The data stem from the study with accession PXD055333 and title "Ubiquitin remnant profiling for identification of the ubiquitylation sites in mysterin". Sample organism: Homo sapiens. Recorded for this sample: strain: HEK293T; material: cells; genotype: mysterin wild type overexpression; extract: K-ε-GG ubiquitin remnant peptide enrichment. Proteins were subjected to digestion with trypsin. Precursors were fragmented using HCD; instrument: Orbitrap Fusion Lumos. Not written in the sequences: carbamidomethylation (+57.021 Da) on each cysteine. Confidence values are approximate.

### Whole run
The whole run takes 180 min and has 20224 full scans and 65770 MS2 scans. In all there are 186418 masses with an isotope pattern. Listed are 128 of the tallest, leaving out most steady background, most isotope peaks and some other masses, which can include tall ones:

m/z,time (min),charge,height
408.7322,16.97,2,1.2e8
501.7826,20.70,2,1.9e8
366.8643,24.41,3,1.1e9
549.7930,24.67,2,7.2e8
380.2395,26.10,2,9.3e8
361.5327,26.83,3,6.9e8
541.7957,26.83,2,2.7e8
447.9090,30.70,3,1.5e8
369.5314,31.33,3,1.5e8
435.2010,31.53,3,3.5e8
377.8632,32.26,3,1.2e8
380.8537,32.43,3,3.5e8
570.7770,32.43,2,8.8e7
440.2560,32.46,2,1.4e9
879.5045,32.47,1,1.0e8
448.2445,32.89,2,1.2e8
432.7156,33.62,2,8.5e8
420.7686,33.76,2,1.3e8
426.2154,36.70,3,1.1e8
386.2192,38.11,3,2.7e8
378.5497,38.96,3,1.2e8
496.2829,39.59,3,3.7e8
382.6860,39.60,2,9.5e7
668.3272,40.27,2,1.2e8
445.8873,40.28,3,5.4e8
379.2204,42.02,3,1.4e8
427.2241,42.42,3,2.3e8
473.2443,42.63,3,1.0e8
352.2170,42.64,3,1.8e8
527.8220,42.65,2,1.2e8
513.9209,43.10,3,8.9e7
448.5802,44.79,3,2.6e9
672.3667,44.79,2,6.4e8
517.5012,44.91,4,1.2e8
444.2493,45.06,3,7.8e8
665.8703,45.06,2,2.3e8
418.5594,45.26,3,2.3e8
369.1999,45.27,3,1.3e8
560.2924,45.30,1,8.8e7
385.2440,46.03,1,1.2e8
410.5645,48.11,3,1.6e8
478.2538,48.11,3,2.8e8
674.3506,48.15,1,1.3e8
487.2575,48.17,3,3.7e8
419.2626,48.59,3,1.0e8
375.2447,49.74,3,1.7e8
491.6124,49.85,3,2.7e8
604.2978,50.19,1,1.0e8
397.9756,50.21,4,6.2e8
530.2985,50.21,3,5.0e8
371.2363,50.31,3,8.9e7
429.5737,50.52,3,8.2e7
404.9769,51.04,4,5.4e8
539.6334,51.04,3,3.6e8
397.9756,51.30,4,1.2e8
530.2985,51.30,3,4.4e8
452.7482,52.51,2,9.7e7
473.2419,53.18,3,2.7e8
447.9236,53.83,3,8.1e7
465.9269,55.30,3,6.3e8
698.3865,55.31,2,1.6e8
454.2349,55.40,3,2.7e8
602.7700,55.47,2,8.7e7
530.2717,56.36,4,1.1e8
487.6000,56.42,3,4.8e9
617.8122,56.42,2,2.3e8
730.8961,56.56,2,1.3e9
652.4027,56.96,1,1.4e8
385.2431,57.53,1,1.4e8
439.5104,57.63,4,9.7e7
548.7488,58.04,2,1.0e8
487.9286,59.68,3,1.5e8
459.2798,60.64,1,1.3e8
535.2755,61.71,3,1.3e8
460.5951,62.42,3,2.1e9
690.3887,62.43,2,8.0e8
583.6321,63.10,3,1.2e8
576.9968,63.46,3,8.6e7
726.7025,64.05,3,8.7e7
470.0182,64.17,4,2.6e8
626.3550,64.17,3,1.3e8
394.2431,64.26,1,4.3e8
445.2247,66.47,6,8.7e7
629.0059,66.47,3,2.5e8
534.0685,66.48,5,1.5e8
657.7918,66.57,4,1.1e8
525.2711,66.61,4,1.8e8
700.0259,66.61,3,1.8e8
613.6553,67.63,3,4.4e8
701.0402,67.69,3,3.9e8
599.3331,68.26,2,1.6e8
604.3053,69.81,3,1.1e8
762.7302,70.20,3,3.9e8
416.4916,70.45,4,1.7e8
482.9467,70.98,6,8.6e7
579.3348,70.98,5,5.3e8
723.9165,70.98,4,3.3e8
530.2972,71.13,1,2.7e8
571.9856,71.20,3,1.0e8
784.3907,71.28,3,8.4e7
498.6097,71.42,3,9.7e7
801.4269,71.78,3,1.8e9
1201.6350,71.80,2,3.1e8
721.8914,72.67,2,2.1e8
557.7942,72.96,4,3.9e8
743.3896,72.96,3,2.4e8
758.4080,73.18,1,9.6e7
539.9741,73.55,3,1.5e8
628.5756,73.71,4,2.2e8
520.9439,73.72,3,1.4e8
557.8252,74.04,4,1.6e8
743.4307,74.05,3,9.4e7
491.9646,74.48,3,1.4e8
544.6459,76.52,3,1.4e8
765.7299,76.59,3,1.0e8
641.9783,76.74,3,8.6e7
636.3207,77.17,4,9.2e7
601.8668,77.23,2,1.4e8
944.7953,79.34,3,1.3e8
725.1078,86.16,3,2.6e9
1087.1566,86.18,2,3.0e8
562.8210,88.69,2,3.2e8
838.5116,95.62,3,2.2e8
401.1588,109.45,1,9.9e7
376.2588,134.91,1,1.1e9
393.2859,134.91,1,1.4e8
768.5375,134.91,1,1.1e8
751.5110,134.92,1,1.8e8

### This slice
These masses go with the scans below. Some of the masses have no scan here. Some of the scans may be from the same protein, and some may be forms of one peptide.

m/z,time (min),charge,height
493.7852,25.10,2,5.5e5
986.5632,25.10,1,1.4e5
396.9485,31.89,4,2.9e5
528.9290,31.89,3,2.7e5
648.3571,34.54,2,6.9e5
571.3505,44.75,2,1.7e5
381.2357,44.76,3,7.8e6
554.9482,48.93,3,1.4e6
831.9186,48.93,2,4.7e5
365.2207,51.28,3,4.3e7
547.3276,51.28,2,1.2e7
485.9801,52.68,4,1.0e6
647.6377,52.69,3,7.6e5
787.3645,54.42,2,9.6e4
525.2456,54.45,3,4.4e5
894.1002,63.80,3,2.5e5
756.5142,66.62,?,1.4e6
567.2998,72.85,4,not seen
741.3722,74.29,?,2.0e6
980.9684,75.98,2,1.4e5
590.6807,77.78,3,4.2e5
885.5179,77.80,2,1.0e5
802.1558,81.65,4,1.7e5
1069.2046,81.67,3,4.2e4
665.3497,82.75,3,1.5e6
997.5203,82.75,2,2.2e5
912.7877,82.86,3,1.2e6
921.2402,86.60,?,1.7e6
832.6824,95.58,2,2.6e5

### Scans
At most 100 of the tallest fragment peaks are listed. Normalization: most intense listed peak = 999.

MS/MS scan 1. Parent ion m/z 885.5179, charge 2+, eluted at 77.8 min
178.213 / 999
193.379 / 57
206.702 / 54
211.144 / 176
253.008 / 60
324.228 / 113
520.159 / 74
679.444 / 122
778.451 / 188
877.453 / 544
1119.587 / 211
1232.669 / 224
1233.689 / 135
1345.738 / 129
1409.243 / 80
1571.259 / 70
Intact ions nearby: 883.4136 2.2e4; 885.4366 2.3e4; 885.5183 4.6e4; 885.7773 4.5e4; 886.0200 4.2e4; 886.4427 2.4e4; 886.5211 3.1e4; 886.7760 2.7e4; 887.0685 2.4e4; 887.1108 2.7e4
Peak assignments: 877.453: y8; 1119.587: y9 +K[GG]; 1232.669: y10 +L; 1345.738: y11 +I; 778.451: y13^2 +PL; 211.144: PL internal; 324.228: PLI internal; 679.444: PLILK[GG] internal
Best match: LTPLILK[GG]PFGNSISR (fairly confident, 90%)

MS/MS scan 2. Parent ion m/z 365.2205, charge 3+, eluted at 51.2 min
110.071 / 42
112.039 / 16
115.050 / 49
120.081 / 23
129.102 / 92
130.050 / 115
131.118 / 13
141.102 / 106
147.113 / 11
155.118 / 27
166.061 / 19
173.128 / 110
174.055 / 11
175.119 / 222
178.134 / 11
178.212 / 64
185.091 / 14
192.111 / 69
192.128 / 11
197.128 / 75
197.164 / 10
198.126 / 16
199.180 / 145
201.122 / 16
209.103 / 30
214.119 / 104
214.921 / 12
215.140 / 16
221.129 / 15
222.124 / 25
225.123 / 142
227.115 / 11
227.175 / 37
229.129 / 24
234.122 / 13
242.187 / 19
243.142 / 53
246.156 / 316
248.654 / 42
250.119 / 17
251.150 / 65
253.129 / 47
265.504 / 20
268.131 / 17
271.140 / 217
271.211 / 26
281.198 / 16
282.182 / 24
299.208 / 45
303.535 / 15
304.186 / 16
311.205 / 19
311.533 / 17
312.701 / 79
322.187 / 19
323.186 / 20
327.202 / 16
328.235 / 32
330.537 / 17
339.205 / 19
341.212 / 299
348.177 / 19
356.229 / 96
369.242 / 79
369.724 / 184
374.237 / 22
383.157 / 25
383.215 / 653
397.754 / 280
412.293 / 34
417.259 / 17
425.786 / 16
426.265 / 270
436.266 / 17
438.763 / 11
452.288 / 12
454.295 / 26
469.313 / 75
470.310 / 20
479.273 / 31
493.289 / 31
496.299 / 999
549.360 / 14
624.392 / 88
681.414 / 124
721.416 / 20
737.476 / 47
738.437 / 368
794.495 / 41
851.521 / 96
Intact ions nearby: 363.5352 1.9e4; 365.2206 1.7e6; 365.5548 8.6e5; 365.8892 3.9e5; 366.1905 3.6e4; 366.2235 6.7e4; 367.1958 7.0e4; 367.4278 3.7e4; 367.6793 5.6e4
Peak assignments: 175.119: y1 +R; 246.156: y2 +A; 383.215: y3 +H; 192.111: y3^2; 496.299: y4 +I; 248.654: y4^2; 738.437: y5 +K[GG]; 369.724: y5^2; 851.521: y6 +L; 426.265: y6^2; 130.050: b1 +[Acetyl]-S; 229.129: y2-NH3; 479.273: y4-NH3; 721.416: y5-NH3; 225.123: b2-H2O; 215.140: a2; 199.180: IL-CO internal; 209.103: HA internal; 227.175: IL internal; 251.150: IH internal; 322.187: IHA internal; 328.235: LK[GG]-CO internal; 356.229: LK[GG] internal; 469.313: ILK[GG] internal; 493.289: K[GG]IH internal; 110.071: imm(H)
Best match: [Acetyl]-SILK[GG]IHAR (confident, 99%)

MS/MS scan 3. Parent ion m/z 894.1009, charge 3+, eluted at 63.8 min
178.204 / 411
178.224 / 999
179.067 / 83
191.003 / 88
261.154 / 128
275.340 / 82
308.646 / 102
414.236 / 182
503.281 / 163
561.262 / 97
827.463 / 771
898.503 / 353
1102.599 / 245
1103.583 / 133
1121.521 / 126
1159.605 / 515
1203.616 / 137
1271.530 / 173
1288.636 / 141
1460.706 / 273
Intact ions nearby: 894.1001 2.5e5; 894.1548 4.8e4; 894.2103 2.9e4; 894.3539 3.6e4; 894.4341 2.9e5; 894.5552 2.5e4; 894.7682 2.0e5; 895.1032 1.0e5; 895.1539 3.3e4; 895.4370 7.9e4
Peak assignments: 261.154: y2 +NK; 503.281: y4 +LE; 827.463: y7 +PNI; 414.236: y7^2; 898.503: y8 +A; 1102.599: y10 +GF; 1159.605: y11 +G; 1288.636: y12 +E; 1460.706: y14 +GD; 1121.521: b9; 561.262: b9^2
Best match: EK[GG]YGKDATNVGDEGGFAPNILENK (tentative, 45%); alternatively EKYGK[GG]DATNVGDEGGFAPNILENK (tentative, 45%)

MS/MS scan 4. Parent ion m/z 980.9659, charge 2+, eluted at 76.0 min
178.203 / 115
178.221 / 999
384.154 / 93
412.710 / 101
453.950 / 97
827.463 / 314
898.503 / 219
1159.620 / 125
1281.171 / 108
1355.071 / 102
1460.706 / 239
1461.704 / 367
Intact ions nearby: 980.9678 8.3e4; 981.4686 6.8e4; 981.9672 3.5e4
Peak assignments: 827.463: y7; 898.503: y8 +A; 1159.620: y11 +GGF; 1460.706: y14 +GDE; 384.154: b4-H2O; 1461.704: y14 M+1
Best match: DATNVGDEGGFAPNILENK (tentative, 60%)

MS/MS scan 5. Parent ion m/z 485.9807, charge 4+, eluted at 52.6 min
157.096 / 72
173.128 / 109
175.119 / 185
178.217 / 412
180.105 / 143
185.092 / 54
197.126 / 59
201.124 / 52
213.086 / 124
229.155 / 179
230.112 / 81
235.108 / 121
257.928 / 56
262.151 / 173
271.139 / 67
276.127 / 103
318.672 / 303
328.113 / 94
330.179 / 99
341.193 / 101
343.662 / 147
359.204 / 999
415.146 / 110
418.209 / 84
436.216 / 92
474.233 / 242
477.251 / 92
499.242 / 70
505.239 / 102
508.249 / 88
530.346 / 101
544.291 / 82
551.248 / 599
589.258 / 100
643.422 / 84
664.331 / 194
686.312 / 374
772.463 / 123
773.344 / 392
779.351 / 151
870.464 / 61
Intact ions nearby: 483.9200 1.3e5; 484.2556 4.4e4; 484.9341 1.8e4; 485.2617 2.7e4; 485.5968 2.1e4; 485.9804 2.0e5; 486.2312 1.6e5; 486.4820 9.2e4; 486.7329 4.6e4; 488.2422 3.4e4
Peak assignments: 175.119: y1 +R; 262.151: y2 +S; 359.204: y3 +P; 180.105: y3^2; 474.233: y4 +D; 589.258: y5 +D; 686.312: y6 +P; 343.662: y6^2; 773.344: y7 +S; 508.249: y8^2 +K[GG]; 436.216: b4; 551.248: b5 +D; 276.127: b5^2; 664.331: b6 +L; 779.351: b7 +D; 341.193: y3-H2O; 499.242: y8-H2O^2; 418.209: b4-H2O; 157.096: SP-CO internal; 185.092: SP internal; 213.086: PD internal; 328.113: PDD internal; 330.179: K[GG]S internal; 415.146: SPDD internal; 505.239: DFK[GG] internal
Best match: SGKYDLDFK[GG]SPDDPSR (confident, 99%)

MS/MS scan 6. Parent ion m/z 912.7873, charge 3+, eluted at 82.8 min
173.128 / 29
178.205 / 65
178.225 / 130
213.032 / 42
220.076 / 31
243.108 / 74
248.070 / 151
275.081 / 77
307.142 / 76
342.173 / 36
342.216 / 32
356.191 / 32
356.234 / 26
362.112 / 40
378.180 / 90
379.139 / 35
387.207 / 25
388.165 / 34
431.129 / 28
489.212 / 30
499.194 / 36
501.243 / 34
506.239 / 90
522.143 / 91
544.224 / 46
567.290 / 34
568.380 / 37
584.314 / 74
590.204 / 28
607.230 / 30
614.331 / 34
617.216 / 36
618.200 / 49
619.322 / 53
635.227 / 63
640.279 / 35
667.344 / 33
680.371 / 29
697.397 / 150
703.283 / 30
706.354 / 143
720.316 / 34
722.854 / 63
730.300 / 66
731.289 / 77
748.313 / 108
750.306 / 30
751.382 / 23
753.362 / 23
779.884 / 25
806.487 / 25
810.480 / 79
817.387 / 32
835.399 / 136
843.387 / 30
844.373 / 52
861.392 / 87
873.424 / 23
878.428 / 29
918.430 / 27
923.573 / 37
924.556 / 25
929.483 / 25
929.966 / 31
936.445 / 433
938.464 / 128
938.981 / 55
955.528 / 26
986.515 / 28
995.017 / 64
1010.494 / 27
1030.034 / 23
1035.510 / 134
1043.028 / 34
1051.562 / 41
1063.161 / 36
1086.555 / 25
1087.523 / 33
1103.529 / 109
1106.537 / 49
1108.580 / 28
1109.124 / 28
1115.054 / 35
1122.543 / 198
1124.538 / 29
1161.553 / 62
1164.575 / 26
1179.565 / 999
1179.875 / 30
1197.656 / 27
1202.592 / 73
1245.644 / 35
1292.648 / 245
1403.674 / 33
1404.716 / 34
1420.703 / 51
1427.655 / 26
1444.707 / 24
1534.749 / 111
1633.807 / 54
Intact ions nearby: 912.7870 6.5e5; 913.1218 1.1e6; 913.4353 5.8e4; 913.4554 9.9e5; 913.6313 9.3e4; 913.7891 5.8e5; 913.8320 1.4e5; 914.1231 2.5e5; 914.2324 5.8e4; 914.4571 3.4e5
Peak assignments: 307.142: y2 +CK; 378.180: y3 +A; 506.239: y4 +Q; 619.322: y5 +L; 706.354: y6 +S; 835.399: y7 +E; 936.445: y8 +T; 1035.510: y9 +V; 1122.543: y10 +S; 1179.565: y11 +G; 1292.648: y12 +I; 1420.703: y13 +Q; 1534.749: y14 +N; 1633.807: y15 +V; 995.017: y17^2 +LK[GG]; 1051.562: y18^2 +L; 248.070: b2 +SC; 362.112: b3 +N; 522.143: b4 +C; 635.227: b5 +L; 748.313: b6 +L; 861.392: b7 +L; 1103.529: b8 +K[GG]; 1202.592: b9 +V; 1444.707: b11 +NQ; 722.854: b11^2; 489.212: y4-NH3; 817.387: y7-H2O; 918.430: y8-H2O; 1161.553: y11-H2O; 1403.674: y13-NH3; 929.483: y16-H2O^2; 929.966: y16-NH3^2; 986.515: y17-NH3^2; 617.216: b5-H2O; 618.200: b5-NH3; 730.300: b6-H2O; 731.289: b6-NH3; 843.387: b7-H2O; 844.373: b7-NH3; 220.076: a2; 607.230: a5; 720.316: a6; 243.108: NQ internal; 275.081: CN internal; 342.173: VNQ internal; 342.216: K[GG]V internal; 356.191: NQI internal; 387.207: CLL internal; 388.165: NCL internal; 568.380: LLK[GG]V internal; 584.314: K[GG]VNQ internal
Best match: SCNCLLLK[GG]VNQIGSVTESLQACK (confident, 99%)

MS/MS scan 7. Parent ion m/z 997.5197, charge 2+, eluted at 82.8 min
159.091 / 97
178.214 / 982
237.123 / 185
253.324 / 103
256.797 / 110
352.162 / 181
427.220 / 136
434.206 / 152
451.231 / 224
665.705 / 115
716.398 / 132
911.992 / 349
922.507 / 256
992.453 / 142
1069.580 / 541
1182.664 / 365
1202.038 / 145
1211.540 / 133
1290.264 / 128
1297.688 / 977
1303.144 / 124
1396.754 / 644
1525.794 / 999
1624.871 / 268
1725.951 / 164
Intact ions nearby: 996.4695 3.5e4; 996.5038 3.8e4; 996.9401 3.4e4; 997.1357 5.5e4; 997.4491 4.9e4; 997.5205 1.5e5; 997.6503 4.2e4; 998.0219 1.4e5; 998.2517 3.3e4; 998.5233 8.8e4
Peak assignments: 922.507: y7; 1069.580: y8 +F; 1182.664: y9 +L; 1297.688: y10 +D; 1396.754: y11 +V; 1525.794: y12 +E; 1624.871: y13 +V; 911.992: y15^2 +PT; 352.162: b4-H2O; 451.231: b5-H2O; 427.220: PTVE internal
Best match: GNPTVEVDLFTSK[GG]GLFR (confident, 99%)

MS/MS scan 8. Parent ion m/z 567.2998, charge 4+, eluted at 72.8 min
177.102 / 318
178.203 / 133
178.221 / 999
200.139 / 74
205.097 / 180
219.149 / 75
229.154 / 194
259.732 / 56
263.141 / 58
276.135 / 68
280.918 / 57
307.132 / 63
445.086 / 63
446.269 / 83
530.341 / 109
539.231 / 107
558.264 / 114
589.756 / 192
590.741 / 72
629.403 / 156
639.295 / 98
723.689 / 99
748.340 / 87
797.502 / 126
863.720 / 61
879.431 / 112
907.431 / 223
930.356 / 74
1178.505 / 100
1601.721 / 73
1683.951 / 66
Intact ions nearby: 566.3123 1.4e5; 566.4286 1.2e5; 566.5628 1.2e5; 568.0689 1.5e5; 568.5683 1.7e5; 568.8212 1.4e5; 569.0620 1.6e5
Peak assignments: -
Best match: no peptide assigned

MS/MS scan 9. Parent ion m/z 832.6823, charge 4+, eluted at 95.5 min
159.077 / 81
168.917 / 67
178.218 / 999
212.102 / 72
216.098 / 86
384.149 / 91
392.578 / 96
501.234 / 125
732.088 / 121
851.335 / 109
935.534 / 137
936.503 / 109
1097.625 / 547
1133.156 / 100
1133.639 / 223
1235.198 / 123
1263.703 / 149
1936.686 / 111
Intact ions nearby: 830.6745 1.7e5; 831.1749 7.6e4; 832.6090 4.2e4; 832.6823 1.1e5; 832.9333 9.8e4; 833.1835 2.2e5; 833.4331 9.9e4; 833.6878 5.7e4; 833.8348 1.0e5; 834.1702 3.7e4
Peak assignments: 935.534: y16^2; 1097.625: y19^2 +PNI; 732.088: y19^3; 1133.156: y20^2 +A; 1235.198: y22^2 +GF; 1263.703: y23^2 +G; 501.234: b5; 384.149: b4-H2O; 159.077: a2; 212.102: PN internal; 216.098: TN internal
Best match: DATNVGDEGGFAPNILENKEGLELLK[GG]TAIGK (doubtful, 25%); alternatively DATNVGDEGGFAPNILENK[GG]EGLELLKTAIGK (doubtful, 25%); alternatively DATNVGDEGGFAPNILENKEGLELLKTAIGK[GG] (doubtful, 5%)

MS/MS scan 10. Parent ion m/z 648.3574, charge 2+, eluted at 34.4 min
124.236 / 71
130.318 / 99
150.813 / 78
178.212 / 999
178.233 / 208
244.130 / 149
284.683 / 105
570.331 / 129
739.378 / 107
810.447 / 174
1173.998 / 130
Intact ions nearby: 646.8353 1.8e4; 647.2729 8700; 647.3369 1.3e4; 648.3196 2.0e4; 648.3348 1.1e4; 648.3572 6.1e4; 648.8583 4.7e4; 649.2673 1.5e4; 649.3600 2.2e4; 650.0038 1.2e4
Peak assignments: 810.447: y7; 244.130: b3 +GVS
Best match: GVSK[GG]AVEHINK (tentative, 60%)

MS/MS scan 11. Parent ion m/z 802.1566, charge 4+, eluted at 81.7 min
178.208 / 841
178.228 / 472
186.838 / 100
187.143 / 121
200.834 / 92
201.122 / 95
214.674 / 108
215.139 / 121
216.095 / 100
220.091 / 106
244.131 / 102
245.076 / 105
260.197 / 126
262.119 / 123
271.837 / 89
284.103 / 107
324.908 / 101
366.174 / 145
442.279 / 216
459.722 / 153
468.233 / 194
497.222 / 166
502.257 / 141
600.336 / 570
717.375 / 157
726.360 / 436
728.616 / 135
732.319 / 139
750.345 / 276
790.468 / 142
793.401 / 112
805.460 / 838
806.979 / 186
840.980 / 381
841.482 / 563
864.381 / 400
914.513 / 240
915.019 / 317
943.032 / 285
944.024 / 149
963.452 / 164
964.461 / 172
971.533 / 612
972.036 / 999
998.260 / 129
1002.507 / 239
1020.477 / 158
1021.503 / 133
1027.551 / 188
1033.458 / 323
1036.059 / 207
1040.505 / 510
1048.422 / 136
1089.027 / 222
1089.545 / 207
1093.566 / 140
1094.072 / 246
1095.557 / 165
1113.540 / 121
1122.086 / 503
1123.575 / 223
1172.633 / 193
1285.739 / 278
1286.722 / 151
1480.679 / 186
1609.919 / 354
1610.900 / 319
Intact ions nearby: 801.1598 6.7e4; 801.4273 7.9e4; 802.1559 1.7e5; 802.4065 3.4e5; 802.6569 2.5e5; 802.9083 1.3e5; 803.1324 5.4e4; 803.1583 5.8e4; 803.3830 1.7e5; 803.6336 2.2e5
Peak assignments: 260.197: y2 +LK; 187.143: y3^2 +L; 1172.633: y10; 1285.739: y11 +L; 1609.919: y14 +PNI; 805.460: y14^2; 840.980: y15^2 +A; 914.513: y16^2 +F; 943.032: y17^2 +G; 971.533: y18^2 +G; 1036.059: y19^2 +E; 1093.566: y20^2 +D; 1122.086: y21^2 +G; 750.345: b6; 864.381: b7 +N; 963.452: b8 +V; 1020.477: b9 +G; 1027.551: y19-NH3^2; 732.319: b6-H2O; 262.119: GGF internal; 841.482: y15^2 M+1; 915.019: y16^2 M+1; 964.461: b8 M+1; 972.036: y18^2 M+1; 1094.072: y20^2 M+1
Best match: YGK[GG]DATNVGDEGGFAPNILENKEGLELLK (confident, 99%)

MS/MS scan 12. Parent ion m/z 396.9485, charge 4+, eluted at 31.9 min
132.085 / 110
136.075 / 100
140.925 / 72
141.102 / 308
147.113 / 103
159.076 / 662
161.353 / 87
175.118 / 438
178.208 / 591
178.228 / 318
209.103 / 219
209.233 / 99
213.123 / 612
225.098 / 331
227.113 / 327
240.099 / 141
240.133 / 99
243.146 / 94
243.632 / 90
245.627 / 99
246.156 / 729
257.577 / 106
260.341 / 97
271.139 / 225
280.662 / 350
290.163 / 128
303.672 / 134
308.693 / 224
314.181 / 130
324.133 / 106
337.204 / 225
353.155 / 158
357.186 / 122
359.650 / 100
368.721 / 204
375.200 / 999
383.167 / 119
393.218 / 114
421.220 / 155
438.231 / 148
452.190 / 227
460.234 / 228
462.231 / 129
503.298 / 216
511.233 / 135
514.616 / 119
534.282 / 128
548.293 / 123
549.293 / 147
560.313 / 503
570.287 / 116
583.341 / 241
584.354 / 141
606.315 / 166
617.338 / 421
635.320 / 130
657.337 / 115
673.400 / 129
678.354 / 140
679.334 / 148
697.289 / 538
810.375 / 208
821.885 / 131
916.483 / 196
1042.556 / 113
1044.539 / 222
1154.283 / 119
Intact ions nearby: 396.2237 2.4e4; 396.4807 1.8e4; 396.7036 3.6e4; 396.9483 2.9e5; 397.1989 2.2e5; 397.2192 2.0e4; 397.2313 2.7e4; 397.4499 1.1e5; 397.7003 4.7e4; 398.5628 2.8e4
Peak assignments: 175.118: y1 +R; 246.156: y2 +A; 375.200: y3 +E; 617.338: y4 +K[GG]; 916.483: y7 +ADI; 1044.539: y8 +Q; 159.076: b2 +SA; 357.186: y3-H2O; 353.155: SHQ internal; 383.167: SASH internal; 452.190: HQAD internal
Best match: SASASHQADIK[GG]EAR (confident, 99%)

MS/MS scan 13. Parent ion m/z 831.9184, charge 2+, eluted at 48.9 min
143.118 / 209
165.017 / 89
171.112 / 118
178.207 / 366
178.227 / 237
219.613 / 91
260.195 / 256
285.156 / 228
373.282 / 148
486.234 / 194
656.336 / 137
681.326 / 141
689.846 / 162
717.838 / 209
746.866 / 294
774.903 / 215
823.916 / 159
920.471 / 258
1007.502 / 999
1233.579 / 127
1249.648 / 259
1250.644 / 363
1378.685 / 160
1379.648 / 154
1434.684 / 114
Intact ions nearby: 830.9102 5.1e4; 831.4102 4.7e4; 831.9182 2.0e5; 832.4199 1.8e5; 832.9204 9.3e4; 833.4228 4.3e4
Peak assignments: 260.195: y2 +LK; 373.282: y3 +L; 920.471: y7; 1007.502: y8 +S; 1249.648: y9 +K[GG]; 1378.685: y10 +E; 689.846: y10^2; 746.866: y11^2 +N; 171.112: b2 +AV; 285.156: b3 +N; 656.336: b5 +EK[GG]; 681.326: y10-NH3^2; 143.118: a2; 486.234: NEK[GG] internal; 1250.644: y9 M+1
Best match: AVNEK[GG]SCNCLLLK (confident, 99%)

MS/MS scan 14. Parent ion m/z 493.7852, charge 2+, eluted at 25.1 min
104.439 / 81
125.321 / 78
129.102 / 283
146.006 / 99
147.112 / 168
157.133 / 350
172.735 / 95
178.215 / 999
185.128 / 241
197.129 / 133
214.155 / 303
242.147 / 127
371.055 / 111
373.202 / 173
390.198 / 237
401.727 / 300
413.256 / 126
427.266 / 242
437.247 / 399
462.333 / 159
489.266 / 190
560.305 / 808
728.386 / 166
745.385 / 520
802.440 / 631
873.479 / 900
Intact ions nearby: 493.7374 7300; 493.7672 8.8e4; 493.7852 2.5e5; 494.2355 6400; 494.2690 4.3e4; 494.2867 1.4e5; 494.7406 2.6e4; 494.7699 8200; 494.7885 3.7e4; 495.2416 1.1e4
Peak assignments: 147.112: y1 +K; 390.198: y3 +NE; 489.266: y4 +V; 560.305: y5 +A; 802.440: y6 +K[GG]; 401.727: y6^2; 873.479: y7 +A; 437.247: y7^2; 185.128: b2 +IA; 427.266: b3 +K[GG]; 129.102: y1-H2O; 157.133: a2
Best match: IAK[GG]AVNEK (confident, 99%)

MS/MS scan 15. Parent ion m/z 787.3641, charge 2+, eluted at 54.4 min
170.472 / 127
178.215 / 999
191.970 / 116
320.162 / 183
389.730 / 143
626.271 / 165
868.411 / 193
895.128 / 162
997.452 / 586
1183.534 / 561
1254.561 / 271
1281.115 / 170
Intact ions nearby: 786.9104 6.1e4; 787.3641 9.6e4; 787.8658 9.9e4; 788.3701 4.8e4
Peak assignments: 626.271: y4; 868.411: y5 +K[GG]; 997.452: y6 +E; 1183.534: y7 +W; 1254.561: y8 +A; 320.162: b3 +YGV
Best match: YGVAWEK[GG]YCQR (confident, 99%)

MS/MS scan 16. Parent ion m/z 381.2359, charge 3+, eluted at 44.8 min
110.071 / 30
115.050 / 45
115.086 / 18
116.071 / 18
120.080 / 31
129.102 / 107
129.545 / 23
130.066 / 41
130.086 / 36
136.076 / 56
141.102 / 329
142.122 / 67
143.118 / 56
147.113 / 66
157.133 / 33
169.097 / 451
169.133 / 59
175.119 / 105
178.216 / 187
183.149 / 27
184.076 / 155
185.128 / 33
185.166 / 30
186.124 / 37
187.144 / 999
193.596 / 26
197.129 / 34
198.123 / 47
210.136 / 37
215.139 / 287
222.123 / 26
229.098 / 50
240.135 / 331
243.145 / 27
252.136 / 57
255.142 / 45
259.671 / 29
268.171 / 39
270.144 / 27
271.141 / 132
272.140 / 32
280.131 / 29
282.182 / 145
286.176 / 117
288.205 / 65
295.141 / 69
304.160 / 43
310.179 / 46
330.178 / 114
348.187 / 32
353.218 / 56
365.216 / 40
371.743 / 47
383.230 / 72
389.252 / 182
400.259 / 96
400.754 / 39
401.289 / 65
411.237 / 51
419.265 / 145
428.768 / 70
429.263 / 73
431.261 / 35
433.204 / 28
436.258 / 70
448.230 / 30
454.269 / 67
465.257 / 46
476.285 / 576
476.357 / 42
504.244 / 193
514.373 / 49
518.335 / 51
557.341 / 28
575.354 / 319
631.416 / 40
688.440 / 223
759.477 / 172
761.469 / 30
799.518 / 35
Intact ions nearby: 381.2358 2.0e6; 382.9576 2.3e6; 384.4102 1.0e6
Peak assignments: 147.113: y1 +K; 389.252: y2 +K[GG]; 476.285: y3 +S; 575.354: y4 +V; 688.440: y5 +L; 759.477: y6 +A; 428.768: y7^2 +P; 215.139: b2 +TI; 286.176: b3 +A; 383.230: b4 +P; 454.269: b5 +A; 129.102: y1-H2O; 130.086: y1-NH3; 557.341: y4-H2O; 197.129: b2-H2O; 268.171: b3-H2O; 365.216: b4-H2O; 436.258: b5-H2O; 187.144: a2; 141.102: AP-CO internal; 157.133: IA-CO internal; 169.097: AP internal; 185.128: IA internal; 240.135: APA internal; 282.182: IAP internal; 330.178: SK[GG] internal; 353.218: IAPA internal
Best match: TIAPALVSK[GG]K (confident, 99%)

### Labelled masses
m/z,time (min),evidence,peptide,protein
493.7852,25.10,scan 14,IAK[GG]AVNEK,ENO1
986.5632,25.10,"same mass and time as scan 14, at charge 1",IAK[GG]AVNEK,ENO1
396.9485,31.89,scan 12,SASASHQADIK[GG]EAR,LBR
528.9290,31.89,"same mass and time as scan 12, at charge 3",SASASHQADIK[GG]EAR,LBR
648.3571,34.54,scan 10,GVSK[GG]AVEHINK (uncertain),"ENO1, if the peptide is right"
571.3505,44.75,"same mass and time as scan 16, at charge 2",TIAPALVSK[GG]K,ENO1
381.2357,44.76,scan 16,TIAPALVSK[GG]K,ENO1
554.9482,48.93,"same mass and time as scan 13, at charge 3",AVNEK[GG]SCNCLLLK,ENO1
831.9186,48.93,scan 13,AVNEK[GG]SCNCLLLK,ENO1
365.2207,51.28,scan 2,[Acetyl]-SILK[GG]IHAR,ENO1
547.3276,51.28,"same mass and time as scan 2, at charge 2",[Acetyl]-SILK[GG]IHAR,ENO1
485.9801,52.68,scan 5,SGKYDLDFK[GG]SPDDPSR,ENO1
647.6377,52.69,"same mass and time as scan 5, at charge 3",SGKYDLDFK[GG]SPDDPSR,ENO1
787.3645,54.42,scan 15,YGVAWEK[GG]YCQR,LBR
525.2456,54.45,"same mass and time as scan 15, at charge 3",YGVAWEK[GG]YCQR,LBR
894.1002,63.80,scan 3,EK[GG]YGKDATNVGDEGGFAPNILENK (site uncertain),ENO1
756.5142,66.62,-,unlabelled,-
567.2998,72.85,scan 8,unlabelled,-
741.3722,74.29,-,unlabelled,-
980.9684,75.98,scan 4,DATNVGDEGGFAPNILENK (uncertain),"ENO1, if the peptide is right"
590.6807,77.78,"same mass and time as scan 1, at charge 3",LTPLILK[GG]PFGNSISR,LBR
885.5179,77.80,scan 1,LTPLILK[GG]PFGNSISR,LBR
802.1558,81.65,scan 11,YGK[GG]DATNVGDEGGFAPNILENKEGLELLK,ENO1
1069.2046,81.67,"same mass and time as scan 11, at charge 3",YGK[GG]DATNVGDEGGFAPNILENKEGLELLK,ENO1
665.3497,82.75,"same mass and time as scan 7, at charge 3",GNPTVEVDLFTSK[GG]GLFR,ENO1
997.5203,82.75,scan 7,GNPTVEVDLFTSK[GG]GLFR,ENO1
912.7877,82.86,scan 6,SCNCLLLK[GG]VNQIGSVTESLQACK,ENO1
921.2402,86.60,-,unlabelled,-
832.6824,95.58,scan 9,DATNVGDEGGFAPNILENKEGLELLK[GG]TAIGK (only a guess),"ENO1, if the peptide is right"

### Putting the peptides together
- Scans 1, 12 and 15: 3 peptides of Delta(14)-sterol reductase LBR (LBR, Q14739). These scans cover residues 97-110, 117-131 and 595-605 of its 615 residues.
- Scans 2, 3, 5, 6, 7, 11, 13, 14 and 16: 9 peptides of Alpha-enolase (ENO1, P06733). These scans cover residues 2-9, 16-32, 72-81, 198-228, 254-269 and 328-358 of its 434 residues. Scans 4, 9 and 10 may belong here too.